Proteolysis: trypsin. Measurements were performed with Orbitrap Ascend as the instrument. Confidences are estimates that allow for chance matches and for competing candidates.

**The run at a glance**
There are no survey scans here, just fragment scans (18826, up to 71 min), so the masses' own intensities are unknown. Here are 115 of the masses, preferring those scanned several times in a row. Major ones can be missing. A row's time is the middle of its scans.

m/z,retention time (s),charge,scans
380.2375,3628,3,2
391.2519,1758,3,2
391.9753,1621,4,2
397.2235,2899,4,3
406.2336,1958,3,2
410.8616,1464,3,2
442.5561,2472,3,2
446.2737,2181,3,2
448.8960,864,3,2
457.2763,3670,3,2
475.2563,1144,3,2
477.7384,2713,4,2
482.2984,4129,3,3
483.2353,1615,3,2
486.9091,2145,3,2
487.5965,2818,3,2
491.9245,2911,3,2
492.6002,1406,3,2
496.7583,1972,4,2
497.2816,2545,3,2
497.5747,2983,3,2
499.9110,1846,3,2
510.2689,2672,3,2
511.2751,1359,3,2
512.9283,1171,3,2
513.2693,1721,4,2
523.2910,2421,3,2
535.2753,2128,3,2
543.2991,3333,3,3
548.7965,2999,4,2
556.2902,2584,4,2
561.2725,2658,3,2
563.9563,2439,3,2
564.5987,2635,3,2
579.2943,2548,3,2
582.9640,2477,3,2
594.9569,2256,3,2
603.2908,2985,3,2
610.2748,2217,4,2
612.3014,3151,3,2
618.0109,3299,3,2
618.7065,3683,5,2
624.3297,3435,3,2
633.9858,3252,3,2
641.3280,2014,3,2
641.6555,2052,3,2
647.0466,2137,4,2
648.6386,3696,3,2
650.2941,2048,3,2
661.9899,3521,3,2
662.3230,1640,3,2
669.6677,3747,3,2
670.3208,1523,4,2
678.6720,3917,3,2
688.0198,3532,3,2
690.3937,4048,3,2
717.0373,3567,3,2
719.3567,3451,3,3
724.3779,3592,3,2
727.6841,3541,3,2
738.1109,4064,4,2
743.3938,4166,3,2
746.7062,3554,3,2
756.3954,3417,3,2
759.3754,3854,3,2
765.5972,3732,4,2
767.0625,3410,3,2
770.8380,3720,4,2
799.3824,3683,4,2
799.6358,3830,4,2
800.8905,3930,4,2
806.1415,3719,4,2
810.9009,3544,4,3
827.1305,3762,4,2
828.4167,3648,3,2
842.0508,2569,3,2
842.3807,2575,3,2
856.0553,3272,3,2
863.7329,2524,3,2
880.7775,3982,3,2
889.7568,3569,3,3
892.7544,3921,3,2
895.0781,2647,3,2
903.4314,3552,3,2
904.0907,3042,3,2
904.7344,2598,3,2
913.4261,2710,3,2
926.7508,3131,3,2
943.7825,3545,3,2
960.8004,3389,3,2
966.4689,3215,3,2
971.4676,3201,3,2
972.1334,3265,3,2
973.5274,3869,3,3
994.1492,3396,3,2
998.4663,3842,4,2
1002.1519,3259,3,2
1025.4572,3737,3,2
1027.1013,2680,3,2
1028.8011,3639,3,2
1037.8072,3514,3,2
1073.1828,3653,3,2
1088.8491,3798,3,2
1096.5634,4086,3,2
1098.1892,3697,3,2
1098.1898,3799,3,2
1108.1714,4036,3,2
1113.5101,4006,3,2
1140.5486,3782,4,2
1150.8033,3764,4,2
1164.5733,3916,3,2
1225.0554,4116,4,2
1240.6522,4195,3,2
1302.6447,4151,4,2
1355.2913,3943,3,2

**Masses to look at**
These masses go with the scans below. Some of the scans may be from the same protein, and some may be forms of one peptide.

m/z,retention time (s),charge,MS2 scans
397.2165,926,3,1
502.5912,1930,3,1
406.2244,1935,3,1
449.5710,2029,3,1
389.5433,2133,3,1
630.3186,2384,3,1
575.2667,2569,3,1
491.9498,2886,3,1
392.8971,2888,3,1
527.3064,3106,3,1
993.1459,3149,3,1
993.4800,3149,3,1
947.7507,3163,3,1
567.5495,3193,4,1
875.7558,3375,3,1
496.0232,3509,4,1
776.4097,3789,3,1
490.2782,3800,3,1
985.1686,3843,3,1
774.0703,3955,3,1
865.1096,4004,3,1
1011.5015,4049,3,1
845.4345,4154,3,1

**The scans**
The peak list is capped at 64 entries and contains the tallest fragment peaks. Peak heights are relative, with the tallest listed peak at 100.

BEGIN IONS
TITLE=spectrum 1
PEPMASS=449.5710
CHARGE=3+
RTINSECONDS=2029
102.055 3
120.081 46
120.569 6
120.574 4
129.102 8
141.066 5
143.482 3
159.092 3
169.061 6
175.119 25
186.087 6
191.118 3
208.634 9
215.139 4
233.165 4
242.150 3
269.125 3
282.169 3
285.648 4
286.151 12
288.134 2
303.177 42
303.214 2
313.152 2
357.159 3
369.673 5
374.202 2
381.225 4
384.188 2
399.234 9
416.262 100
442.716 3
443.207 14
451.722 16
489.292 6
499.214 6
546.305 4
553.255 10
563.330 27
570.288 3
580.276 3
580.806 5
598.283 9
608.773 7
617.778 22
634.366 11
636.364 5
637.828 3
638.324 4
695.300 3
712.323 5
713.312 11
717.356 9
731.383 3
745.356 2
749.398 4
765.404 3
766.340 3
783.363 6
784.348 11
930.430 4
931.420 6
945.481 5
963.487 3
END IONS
Candidate: QGRPASDAKM[Oxidation]LR at M+1 (0.55)
Peak labels:
169.061,b2-NH3
175.119,y1
186.087,b2
282.169,y4++
546.305,y4-NH3
563.330,y4
580.276,b6-NH3
580.806,y10++
634.366,y5
695.300,b7-NH3
712.323,b7
731.383,y6-H2O
749.398,y6
766.340,b8-NH3
783.363,b8

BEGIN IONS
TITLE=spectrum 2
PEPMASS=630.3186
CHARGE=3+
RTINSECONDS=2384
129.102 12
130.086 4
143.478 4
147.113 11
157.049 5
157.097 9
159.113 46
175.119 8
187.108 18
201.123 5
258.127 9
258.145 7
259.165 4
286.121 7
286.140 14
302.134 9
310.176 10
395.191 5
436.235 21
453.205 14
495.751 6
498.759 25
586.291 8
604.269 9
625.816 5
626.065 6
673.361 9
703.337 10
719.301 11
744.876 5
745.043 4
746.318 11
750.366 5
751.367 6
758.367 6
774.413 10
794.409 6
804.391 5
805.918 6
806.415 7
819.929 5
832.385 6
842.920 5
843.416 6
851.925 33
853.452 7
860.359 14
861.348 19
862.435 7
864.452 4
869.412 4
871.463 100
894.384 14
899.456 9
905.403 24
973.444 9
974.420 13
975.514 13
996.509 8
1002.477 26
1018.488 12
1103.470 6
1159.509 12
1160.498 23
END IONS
Candidate: SVDVDKNM[Oxidation]IPTGNIVDR (0.99)
Peak labels:
159.113,a2
175.119,y1
187.108,b2
302.134,b3
436.235,y8++
453.205,b8++
673.361,y6
744.876,y13++
758.367,b7
774.413,y7
794.409,y14++
819.929,y15-CH4SO++
842.920,y15-H2O++
843.416,y15-NH3++
851.925,y15++
853.452,y8-H2O
871.463,y8
905.403,b8
1018.488,b9

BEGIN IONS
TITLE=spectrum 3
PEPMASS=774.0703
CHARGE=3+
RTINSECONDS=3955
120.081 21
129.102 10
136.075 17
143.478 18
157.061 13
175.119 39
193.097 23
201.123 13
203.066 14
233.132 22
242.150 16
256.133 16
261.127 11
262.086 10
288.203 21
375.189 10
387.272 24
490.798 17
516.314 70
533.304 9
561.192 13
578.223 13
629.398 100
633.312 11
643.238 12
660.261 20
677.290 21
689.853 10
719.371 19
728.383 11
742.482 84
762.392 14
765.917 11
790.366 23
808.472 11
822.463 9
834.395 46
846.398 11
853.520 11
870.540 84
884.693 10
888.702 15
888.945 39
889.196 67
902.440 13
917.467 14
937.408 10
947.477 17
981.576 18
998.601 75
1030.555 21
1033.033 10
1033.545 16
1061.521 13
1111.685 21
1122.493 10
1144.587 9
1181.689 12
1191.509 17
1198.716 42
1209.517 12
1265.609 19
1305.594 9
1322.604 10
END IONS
Candidate: GYDNQVIM[Oxidation]NASLQQLIEVLR (0.99)
Peak labels:
136.075,imm(Y)
175.119,y1
193.097,a2
201.123,internal SL
233.132,internal IM[Oxidation]-CO
242.150,internal LQ
261.127,internal IM[Oxidation]
262.086,internal M[Oxidation]N
288.203,y2
387.272,y3
490.798,y8-H2O++
516.314,y4
561.192,b5-NH3
578.223,b5
629.398,y5
660.261,b6-NH3
677.290,b6
742.482,y6
765.917,y13++
790.366,b7
822.463,y14++
853.520,y7-NH3
870.540,y7
937.408,b8
981.576,y8-NH3
998.601,y8
1111.685,y9
1122.493,b10
1181.689,y10-NH3
1191.509,b11-H2O
1198.716,y10
1209.517,b11
1322.604,b12

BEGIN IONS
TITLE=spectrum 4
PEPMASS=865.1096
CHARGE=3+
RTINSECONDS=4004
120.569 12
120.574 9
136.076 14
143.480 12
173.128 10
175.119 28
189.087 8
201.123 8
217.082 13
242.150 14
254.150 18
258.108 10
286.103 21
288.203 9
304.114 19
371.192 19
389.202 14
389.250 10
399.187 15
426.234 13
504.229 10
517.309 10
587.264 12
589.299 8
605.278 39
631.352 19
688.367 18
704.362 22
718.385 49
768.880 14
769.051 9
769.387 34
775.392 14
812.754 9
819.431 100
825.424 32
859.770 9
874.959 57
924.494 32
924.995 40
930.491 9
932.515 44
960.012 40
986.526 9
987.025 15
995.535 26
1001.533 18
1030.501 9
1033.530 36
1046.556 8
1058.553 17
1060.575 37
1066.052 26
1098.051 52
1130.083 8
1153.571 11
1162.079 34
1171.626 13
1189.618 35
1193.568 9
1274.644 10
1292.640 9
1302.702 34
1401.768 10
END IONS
Candidate: unassigned

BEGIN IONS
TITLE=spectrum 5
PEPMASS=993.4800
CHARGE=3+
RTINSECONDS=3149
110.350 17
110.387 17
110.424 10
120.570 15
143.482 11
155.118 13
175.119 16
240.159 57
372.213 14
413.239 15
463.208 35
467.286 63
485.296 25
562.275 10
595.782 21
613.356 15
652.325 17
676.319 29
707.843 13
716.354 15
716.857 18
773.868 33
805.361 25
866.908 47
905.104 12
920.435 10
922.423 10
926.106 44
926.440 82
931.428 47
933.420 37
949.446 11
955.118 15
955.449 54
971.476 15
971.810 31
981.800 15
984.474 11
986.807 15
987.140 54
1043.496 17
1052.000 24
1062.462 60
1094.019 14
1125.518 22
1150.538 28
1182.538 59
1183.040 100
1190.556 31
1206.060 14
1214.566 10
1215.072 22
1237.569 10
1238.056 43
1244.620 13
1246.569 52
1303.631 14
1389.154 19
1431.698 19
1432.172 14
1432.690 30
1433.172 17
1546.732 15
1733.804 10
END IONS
Candidate: unassigned

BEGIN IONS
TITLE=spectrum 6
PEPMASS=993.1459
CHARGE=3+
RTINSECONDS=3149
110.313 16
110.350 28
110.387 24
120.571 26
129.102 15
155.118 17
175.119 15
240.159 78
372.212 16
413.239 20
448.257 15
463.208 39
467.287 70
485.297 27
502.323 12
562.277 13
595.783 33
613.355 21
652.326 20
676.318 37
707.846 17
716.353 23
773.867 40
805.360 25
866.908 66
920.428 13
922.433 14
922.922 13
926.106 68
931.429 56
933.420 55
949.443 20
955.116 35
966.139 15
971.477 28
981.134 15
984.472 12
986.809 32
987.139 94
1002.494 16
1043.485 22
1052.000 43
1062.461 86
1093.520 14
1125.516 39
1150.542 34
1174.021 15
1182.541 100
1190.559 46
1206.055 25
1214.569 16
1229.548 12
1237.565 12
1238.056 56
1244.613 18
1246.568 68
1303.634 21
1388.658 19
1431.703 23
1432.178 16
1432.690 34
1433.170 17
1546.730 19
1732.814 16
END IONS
Candidate: none found

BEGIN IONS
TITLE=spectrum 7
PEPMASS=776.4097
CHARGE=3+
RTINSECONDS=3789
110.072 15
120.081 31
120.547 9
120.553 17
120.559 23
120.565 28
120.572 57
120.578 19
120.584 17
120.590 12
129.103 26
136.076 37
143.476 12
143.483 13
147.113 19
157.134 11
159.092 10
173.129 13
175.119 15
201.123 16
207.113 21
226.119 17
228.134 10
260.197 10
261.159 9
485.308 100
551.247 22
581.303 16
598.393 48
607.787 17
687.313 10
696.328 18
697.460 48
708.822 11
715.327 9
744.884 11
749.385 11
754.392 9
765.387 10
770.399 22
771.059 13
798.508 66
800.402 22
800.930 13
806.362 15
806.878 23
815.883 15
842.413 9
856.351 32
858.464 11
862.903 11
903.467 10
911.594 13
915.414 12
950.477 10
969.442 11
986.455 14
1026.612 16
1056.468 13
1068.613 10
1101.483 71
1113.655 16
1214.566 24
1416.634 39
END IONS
Candidate: SFISHDIDADLSDLTVLPQLK (0.98)
Peak labels:
110.072,imm(H)
120.081,imm(F)
129.103,y1-H2O
147.113,y1
173.129,internal IS-CO
201.123,internal IS
207.113,a2
226.119,internal PQ
260.197,y2
261.159,internal FI
485.308,y4
551.247,b10++
598.393,y5
607.787,b11++
687.313,b6
697.460,y6
708.822,b13++
770.399,precursor-H2O+++
798.508,y7
800.402,b7
806.878,b15-H2O++
815.883,b15++
911.594,y8
915.414,b8
986.455,b9
1026.612,y9
1101.483,b10
1113.655,y10
1214.566,b11
1416.634,b13

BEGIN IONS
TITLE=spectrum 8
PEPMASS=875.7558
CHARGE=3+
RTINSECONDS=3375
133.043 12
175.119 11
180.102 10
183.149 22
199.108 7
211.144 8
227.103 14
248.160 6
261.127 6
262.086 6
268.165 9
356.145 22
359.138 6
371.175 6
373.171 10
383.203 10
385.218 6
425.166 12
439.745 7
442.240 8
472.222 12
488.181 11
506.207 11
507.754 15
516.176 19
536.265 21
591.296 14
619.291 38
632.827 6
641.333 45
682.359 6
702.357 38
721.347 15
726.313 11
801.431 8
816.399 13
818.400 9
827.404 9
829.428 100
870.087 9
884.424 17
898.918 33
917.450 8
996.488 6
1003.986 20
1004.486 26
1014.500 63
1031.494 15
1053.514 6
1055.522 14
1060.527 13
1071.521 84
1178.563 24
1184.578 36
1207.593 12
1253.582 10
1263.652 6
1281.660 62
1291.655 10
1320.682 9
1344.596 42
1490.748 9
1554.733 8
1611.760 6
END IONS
Candidate: FPNM[Oxidation]IPIPEEC[Carbamidomethyl]PLGPTNPYGHTK (0.98)
Peak labels:
133.043,imm(C(cam))
183.149,internal IP-CO
199.108,internal PT
211.144,internal IP
227.103,internal PE
248.160,y2
261.127,internal M[Oxidation]I
262.086,internal NM[Oxidation]
268.165,internal PLG
356.145,internal PEE
359.138,internal PNM[Oxidation]
371.175,internal C[Carbamidomethyl]PL
385.218,y3
442.240,y4
472.222,internal PNM[Oxidation]I
506.207,b4
507.754,y9++
516.176,internal PEEC[Carbamidomethyl]
536.265,y10++
591.296,a5
619.291,b5
641.333,y12++
682.359,internal PNM[Oxidation]IPI
702.357,y6
721.347,y13++
726.313,internal PIPEEC[Carbamidomethyl]
801.431,a7
816.399,y7
829.428,b7
898.918,y16++
917.450,y8
996.488,y9-H2O
1003.986,y18++
1004.486,y18++ isotope
1014.500,y9
1053.514,y10-H2O
1055.522,b9
1060.527,y19++
1071.521,y10
1263.652,y12-H2O
1281.660,y12
1344.596,b11
1554.733,b13
1611.760,b14

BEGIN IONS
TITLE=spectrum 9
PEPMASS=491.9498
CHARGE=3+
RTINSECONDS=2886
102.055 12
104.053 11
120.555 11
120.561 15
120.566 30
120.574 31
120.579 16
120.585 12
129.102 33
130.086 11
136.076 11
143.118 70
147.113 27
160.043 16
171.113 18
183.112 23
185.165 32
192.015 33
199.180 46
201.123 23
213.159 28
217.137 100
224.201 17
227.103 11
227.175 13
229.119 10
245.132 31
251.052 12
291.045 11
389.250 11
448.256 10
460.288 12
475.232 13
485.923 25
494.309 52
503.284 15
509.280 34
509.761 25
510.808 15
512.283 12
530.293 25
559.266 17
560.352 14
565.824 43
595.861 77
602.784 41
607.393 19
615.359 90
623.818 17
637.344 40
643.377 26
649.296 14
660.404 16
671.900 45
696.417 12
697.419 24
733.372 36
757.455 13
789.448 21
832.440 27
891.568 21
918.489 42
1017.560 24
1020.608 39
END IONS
Candidate: MLVLVEESLANKK (0.99)
Peak labels:
102.055,imm(E)
104.053,imm(M)
129.102,y1-H2O
130.086,y1-NH3
147.113,y1
217.137,a2
245.132,b2
389.250,y3
460.288,y4
509.280,y9++
565.824,y10++
615.359,y11++
643.377,y6-NH3
660.404,y6
671.900,y12++
789.448,y7
918.489,y8
1017.560,y9

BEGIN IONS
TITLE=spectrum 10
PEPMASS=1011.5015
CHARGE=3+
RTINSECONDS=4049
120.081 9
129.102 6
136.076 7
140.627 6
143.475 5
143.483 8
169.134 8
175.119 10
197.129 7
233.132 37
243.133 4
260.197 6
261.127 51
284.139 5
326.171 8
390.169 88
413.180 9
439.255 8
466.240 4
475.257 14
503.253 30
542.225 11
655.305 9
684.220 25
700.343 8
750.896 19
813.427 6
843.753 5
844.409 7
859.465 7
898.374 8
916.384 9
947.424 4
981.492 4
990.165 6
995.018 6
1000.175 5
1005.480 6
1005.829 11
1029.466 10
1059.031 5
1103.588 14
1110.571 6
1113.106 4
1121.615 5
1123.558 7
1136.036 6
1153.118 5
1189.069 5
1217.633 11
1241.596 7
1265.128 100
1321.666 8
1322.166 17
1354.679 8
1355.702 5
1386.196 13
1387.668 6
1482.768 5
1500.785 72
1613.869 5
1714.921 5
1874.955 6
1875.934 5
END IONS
Candidate: M[Oxidation]IEIPWEELC[Carbamidomethyl]TIPSVNPFHSFVEIK at M+1 (0.99)
Peak labels:
120.081,imm(F)
129.102,y1-H2O
197.129,b2-CH4SO
233.132,a2
243.133,internal IE
260.197,y2
261.127,b2
284.139,internal PW
326.171,b3-CH4SO
390.169,b3
413.180,internal PWE
439.255,b4-CH4SO
475.257,a4
503.253,b4
542.225,internal PWEE
655.305,internal PWEEL
750.896,y13++
859.465,y7
1059.031,y18++
1103.588,y9
1123.558,y19++
1217.633,y10
1265.128,y21++
1321.666,y22++
1322.166,y22++ isotope
1386.196,y23++
1482.768,y13-H2O
1500.785,y13
1613.869,y14
1714.921,y15
1874.955,y16

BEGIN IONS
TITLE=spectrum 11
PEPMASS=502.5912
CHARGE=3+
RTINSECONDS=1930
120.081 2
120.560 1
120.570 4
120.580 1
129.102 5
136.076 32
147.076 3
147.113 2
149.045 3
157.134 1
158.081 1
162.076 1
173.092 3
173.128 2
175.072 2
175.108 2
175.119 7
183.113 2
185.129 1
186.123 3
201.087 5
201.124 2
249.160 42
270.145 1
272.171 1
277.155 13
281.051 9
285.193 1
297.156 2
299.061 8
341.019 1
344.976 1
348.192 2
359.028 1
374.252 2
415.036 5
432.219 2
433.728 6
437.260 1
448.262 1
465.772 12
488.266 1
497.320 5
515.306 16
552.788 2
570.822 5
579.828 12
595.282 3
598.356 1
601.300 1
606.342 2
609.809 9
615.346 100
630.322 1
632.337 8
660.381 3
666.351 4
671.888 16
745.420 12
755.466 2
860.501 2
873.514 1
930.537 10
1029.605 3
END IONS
Candidate: SSLNEDSLYPKPR (0.99)
Peak labels:
136.076,imm(Y)
147.076,a2
175.072,b2
175.119,y1
270.145,b3-H2O
272.171,y2
488.266,y8++
497.320,y4
552.788,y9++
601.300,y10-NH3++
609.809,y10++
660.381,y5
666.351,y11++
860.501,y7

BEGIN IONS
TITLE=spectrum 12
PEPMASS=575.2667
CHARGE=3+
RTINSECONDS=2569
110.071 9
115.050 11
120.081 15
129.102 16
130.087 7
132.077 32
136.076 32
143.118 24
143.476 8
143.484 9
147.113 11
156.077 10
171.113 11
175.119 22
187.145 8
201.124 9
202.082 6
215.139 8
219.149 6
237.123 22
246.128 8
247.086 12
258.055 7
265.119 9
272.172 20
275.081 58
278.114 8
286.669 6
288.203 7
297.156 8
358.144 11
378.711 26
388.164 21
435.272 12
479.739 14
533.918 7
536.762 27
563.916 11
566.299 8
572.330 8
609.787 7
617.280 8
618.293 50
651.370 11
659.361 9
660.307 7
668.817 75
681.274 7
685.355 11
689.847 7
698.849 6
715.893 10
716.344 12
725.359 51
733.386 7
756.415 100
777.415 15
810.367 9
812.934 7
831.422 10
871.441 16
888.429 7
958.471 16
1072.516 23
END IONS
Candidate: NC[Carbamidomethyl]LTYNSDPSHFLR (0.99)
Peak labels:
110.071,imm(H)
120.081,imm(F)
136.076,imm(Y)
175.119,y1
187.145,internal LT-CO
202.082,internal NS
215.139,internal LT
237.123,internal TY-CO
247.086,a2
258.055,b2-NH3
265.119,internal TY
275.081,b2
278.114,internal YN
286.669,y4++
288.203,y2
378.711,y6++
388.164,b3
435.272,y3
479.739,y8++
536.762,y9++
572.330,y4
618.293,y10++
659.361,y5
660.307,y11-NH3++
668.817,y11++
725.359,y12++
756.415,y6
871.441,y7
958.471,y8
1072.516,y9

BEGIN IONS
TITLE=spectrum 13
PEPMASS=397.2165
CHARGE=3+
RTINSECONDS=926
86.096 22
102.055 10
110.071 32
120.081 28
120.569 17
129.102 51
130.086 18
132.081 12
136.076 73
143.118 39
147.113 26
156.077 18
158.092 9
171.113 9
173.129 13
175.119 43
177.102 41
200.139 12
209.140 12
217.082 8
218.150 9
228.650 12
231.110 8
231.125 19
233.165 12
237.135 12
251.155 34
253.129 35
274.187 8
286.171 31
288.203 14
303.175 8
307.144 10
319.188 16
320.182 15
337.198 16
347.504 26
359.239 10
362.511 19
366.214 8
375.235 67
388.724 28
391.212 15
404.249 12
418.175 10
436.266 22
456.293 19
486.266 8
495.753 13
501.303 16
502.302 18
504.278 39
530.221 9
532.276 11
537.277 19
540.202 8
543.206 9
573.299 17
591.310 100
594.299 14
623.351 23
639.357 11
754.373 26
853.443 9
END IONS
Candidate: AKHVYSESLR (0.99)
Peak labels:
86.096,imm(L/I)
102.055,imm(E)
110.071,imm(H)
136.076,imm(Y)
158.092,y1-NH3
175.119,y1
200.139,b2
209.140,internal HV-CO
217.082,internal SE
237.135,internal HV
288.203,y2
319.188,b3-H2O
337.198,b3
375.235,y3
391.212,precursor-H2O+++
436.266,b4
486.266,y4-H2O
495.753,y8++
504.278,y4
573.299,y5-H2O
591.310,y5
754.373,y6
853.443,y7

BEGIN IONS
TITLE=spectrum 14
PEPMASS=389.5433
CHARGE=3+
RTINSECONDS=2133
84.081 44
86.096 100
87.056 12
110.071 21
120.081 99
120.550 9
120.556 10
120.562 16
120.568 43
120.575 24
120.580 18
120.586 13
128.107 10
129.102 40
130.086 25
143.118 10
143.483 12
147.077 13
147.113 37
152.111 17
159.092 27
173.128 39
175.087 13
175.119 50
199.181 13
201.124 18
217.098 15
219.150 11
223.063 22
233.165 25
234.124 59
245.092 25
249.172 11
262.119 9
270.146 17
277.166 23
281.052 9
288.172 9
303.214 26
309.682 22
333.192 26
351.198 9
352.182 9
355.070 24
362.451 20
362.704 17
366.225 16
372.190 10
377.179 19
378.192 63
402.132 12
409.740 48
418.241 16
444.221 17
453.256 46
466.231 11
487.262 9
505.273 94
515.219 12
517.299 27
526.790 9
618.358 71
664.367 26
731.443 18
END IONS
Candidate: NFSSLLSDRK (0.99)
Peak labels:
84.081,imm(K-NH3)
86.096,imm(L/I)
87.056,a1
120.081,imm(F)
129.102,y1-H2O
130.086,y1-NH3
147.113,y1
152.111,y2++
173.128,internal SL-CO
201.124,internal SL
234.124,a2
245.092,b2-NH3
262.119,b2
303.214,y2
309.682,y5++
366.225,y6++
409.740,y7++
418.241,y3
453.256,y8++
487.262,y4-H2O
505.273,y4
526.790,y9++
618.358,y5
731.443,y6

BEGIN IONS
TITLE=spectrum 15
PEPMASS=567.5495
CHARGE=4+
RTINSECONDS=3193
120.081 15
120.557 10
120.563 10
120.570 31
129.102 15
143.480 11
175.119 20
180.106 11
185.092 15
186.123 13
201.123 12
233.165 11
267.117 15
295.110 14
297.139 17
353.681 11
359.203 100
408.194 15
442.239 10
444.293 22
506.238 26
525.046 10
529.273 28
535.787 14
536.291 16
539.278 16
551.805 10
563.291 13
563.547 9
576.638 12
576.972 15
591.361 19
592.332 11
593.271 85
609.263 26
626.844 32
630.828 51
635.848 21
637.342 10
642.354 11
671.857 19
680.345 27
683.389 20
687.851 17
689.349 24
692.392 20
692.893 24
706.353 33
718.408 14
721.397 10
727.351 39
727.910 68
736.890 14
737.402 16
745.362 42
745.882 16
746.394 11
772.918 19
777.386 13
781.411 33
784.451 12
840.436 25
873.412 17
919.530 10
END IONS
Candidate: no confident match

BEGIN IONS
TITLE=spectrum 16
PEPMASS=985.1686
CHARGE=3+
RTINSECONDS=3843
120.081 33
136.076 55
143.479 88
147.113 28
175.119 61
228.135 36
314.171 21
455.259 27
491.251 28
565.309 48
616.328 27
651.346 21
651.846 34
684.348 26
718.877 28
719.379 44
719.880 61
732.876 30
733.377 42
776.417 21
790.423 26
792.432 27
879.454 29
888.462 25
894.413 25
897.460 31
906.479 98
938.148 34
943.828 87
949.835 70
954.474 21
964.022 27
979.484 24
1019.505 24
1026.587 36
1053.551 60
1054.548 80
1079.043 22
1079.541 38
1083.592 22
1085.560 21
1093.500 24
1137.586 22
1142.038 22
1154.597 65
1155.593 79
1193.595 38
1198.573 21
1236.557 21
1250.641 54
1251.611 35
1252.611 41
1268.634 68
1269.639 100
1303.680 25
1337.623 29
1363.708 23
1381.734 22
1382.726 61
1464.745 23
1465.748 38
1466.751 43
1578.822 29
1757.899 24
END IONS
Candidate: NLNLLDIN[Deamidated]GIDPETGTTLLYEYSQKK (0.45)
Peak labels:
136.076,imm(Y)
147.113,y1
228.135,b2
455.259,b4
879.454,y15++
979.484,precursor-NH3+++
1079.541,y19++
1154.597,y9-NH3
1155.593,y9-NH3 isotope
1193.595,y21++
1363.708,y24++
1757.899,y15

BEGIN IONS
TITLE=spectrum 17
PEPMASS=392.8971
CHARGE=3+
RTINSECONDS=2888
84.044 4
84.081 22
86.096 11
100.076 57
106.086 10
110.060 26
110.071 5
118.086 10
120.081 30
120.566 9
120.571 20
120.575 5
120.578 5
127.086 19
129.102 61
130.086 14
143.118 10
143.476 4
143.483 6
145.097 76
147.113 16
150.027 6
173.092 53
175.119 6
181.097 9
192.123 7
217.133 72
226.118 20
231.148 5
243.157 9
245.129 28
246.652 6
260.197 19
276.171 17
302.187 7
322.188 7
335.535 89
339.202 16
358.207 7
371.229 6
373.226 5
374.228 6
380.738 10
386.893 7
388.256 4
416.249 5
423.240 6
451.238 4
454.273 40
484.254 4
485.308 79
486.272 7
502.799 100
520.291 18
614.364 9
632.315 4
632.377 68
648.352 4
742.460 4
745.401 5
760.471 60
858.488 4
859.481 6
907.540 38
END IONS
Candidate: ATPFKFPQLK (0.99)
Peak labels:
84.044,imm(Q-NH3)
84.081,imm(K-NH3)
86.096,imm(L/I)
120.081,imm(F)
129.102,y1-H2O
130.086,y1-NH3
145.097,a2
147.113,y1
173.092,b2
217.133,internal PF-CO
226.118,internal PQ
243.157,y4++
245.129,internal PF
260.197,y2
276.171,internal FK
335.535,y8+++
339.202,internal PQL
371.229,y3-NH3
373.226,internal PFK
380.738,y6++
386.893,precursor-H2O+++
388.256,y3
423.240,internal FKF
454.273,y7++
485.308,y4
486.272,internal FPQL
502.799,y8++
520.291,internal PFKF
632.377,y5
745.401,internal PFKFPQ
760.471,y6
907.540,y7

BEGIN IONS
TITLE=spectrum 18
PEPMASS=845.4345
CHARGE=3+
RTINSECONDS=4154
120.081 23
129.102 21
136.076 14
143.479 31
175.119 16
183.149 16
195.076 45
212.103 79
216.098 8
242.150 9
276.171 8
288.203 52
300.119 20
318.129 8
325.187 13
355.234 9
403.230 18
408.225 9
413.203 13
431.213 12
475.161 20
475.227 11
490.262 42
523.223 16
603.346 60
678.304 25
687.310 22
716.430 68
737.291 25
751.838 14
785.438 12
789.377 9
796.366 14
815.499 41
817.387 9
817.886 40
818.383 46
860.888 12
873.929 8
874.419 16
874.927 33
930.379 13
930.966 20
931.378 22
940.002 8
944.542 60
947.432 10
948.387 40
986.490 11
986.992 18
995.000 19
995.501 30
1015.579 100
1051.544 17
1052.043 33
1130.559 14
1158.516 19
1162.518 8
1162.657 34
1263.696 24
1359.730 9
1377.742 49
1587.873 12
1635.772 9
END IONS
Candidate: M[Oxidation]ADTVQTNGRASLLAAVNNRASTR at M+1 (0.25)
Peak labels:
175.119,y1
276.171,y2

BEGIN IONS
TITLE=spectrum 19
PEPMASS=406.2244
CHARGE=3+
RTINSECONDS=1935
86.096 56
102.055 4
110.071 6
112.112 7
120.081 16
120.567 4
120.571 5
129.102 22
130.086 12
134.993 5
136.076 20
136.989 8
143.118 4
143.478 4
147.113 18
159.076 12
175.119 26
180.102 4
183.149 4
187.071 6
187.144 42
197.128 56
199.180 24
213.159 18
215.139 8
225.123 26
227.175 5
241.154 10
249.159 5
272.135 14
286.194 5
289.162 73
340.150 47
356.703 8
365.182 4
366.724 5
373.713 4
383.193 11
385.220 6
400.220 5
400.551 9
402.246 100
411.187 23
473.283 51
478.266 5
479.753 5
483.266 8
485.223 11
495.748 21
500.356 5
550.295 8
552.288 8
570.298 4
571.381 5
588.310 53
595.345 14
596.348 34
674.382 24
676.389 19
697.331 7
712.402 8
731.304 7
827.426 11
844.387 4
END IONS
Candidate: LIYDSHEVIK (0.99)
Peak labels:
86.096,imm(L/I)
102.055,imm(E)
110.071,imm(H)
129.102,y1-H2O
130.086,y1-NH3
136.076,imm(Y)
147.113,y1
199.180,a2
227.175,b2
356.703,y6++
365.182,b6++
400.220,precursor-H2O+++
400.551,precursor-NH3+++
495.748,y8++
552.288,y9++
712.402,y6
827.426,y7

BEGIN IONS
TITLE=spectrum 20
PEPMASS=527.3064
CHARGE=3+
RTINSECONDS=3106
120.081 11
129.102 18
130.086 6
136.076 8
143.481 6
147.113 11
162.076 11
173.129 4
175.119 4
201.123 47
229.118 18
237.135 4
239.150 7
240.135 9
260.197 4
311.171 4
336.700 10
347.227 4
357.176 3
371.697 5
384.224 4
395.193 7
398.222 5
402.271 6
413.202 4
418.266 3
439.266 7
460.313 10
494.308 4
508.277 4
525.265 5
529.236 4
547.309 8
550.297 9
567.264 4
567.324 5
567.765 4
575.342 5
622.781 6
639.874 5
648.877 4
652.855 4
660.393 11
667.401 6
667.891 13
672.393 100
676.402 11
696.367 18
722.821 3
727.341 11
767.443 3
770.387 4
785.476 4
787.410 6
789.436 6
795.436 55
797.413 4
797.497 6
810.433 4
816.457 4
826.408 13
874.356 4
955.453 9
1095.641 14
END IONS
Candidate: DIQKPNVIPDLSIK (0.99)
Peak labels:
129.102,y1-H2O
130.086,y1-NH3
147.113,y1
201.123,a2
229.118,b2
260.197,y2
311.171,internal PNV
336.700,y6++
347.227,y3
357.176,b3
398.222,b7++
413.202,internal PDLS
439.266,internal KPNV
460.313,y4
575.342,y5
667.401,y12-H2O++
667.891,y12-NH3++
672.393,y6
676.402,y12++
696.367,b6
767.443,a7
785.476,y7
795.436,b7
1095.641,y10

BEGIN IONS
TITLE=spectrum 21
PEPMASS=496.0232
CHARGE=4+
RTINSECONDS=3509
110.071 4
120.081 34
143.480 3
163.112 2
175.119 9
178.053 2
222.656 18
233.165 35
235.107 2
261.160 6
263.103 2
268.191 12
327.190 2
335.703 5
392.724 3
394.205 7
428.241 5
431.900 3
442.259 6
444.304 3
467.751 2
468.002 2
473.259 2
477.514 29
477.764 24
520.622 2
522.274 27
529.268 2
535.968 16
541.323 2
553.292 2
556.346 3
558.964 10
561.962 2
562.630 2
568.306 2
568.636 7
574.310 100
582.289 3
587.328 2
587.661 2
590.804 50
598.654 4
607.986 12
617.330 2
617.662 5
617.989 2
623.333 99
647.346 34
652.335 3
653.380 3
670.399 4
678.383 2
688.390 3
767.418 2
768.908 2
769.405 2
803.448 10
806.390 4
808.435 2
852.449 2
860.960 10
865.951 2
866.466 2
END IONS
Candidate: unidentified

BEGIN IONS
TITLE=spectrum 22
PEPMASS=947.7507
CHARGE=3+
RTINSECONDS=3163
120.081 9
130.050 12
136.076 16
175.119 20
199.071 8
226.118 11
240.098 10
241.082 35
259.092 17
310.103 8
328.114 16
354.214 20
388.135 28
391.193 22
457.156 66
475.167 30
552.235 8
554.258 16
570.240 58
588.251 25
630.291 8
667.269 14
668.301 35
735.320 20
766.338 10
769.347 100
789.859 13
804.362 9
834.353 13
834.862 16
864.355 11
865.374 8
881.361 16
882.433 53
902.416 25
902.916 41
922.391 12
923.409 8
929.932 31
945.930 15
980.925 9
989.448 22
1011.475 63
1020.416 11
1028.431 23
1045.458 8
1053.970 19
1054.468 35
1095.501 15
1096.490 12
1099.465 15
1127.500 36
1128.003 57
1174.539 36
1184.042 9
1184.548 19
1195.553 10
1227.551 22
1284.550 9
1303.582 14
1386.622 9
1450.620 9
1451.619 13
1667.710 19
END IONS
Candidate: [Acetyl]-SEESLFESSPQKM[Oxidation]EYEITNYSER (0.99)
Peak labels:
120.081,imm(F)
130.050,b1
136.076,imm(Y)
175.119,y1
226.118,internal PQ
241.082,b2-H2O
259.092,b2
354.214,internal PQK
388.135,b3
391.193,y3
457.156,b4-H2O
475.167,b4
554.258,y4
570.240,b5-H2O
588.251,b5
630.291,internal PQKM[Oxidation]E
668.301,y5
735.320,b6
769.347,y6
789.859,y12++
834.353,b14++
834.862,b14++ isotope
864.355,b7
882.433,y7
902.416,y14++
902.916,y14++ isotope
945.930,y15++
980.925,y16-NH3++
989.448,y16++
1011.475,y8
1020.416,b9-H2O
1028.431,b17-NH3++
1045.458,y17-NH3++
1053.970,y17++
1054.468,y17++ isotope
1095.501,y18-CH4SO++
1127.500,y18++
1128.003,y18++ isotope
1174.539,y9
1184.042,y19++
1184.548,y19++ isotope
1195.553,y20-CH4SO++
1227.551,y20++
1303.582,y10
1386.622,y11-CH4SO
1450.620,y11
1451.619,y11 isotope
1667.710,b14

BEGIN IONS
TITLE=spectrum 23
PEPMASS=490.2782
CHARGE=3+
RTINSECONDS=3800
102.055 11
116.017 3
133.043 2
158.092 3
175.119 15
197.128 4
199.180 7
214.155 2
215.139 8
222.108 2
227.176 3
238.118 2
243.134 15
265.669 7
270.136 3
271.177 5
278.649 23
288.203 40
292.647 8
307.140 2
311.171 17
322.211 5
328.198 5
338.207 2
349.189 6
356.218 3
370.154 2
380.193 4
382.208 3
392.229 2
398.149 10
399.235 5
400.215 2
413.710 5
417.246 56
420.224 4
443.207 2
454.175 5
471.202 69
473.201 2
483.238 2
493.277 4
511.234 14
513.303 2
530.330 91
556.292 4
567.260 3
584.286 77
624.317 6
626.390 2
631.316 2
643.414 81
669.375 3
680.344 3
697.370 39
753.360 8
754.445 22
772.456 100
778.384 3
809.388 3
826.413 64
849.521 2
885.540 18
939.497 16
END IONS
Candidate: MFHGAKGPLLIER (0.55) / WYYRRLLEIR at M+1 (0.10)
The evidence is split between these peptides.
Peak labels, assuming the first:
102.055,imm(E)
158.092,y1-NH3
175.119,y1
265.669,y4++
322.211,y5++
338.207,internal LIE-H2O
356.218,internal LIE
399.235,y3-H2O
400.215,y3-NH3
417.246,y3
473.201,b4
513.303,y4-NH3
530.330,y4
626.390,y5-NH3
643.414,y5

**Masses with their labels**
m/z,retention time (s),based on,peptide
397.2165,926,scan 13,AKHVYSESLR
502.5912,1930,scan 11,SSLNEDSLYPKPR
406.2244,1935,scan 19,LIYDSHEVIK
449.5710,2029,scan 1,QGRPASDAKM[Oxidation]LR at M+1 (uncertain)
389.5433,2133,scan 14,NFSSLLSDRK
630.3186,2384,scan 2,SVDVDKNM[Oxidation]IPTGNIVDR
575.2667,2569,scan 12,NC[Carbamidomethyl]LTYNSDPSHFLR
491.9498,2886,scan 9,MLVLVEESLANKK
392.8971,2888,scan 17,ATPFKFPQLK
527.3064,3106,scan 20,DIQKPNVIPDLSIK
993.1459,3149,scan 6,unknown
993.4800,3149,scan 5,unknown
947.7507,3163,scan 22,[Acetyl]-SEESLFESSPQKM[Oxidation]EYEITNYSER
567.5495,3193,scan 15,unknown
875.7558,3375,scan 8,FPNM[Oxidation]IPIPEEC[Carbamidomethyl]PLGPTNPYGHTK
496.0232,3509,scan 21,unknown
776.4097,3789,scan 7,SFISHDIDADLSDLTVLPQLK
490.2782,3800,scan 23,MFHGAKGPLLIER (uncertain)
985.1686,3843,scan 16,NLNLLDIN[Deamidated]GIDPETGTTLLYEYSQKK (only a guess)
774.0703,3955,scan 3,GYDNQVIM[Oxidation]NASLQQLIEVLR
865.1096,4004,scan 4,unknown
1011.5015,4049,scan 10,M[Oxidation]IEIPWEELC[Carbamidomethyl]TIPSVNPFHSFVEIK at M+1
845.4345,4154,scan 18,M[Oxidation]ADTVQTNGRASLLAAVNNRASTR at M+1 (only a guess)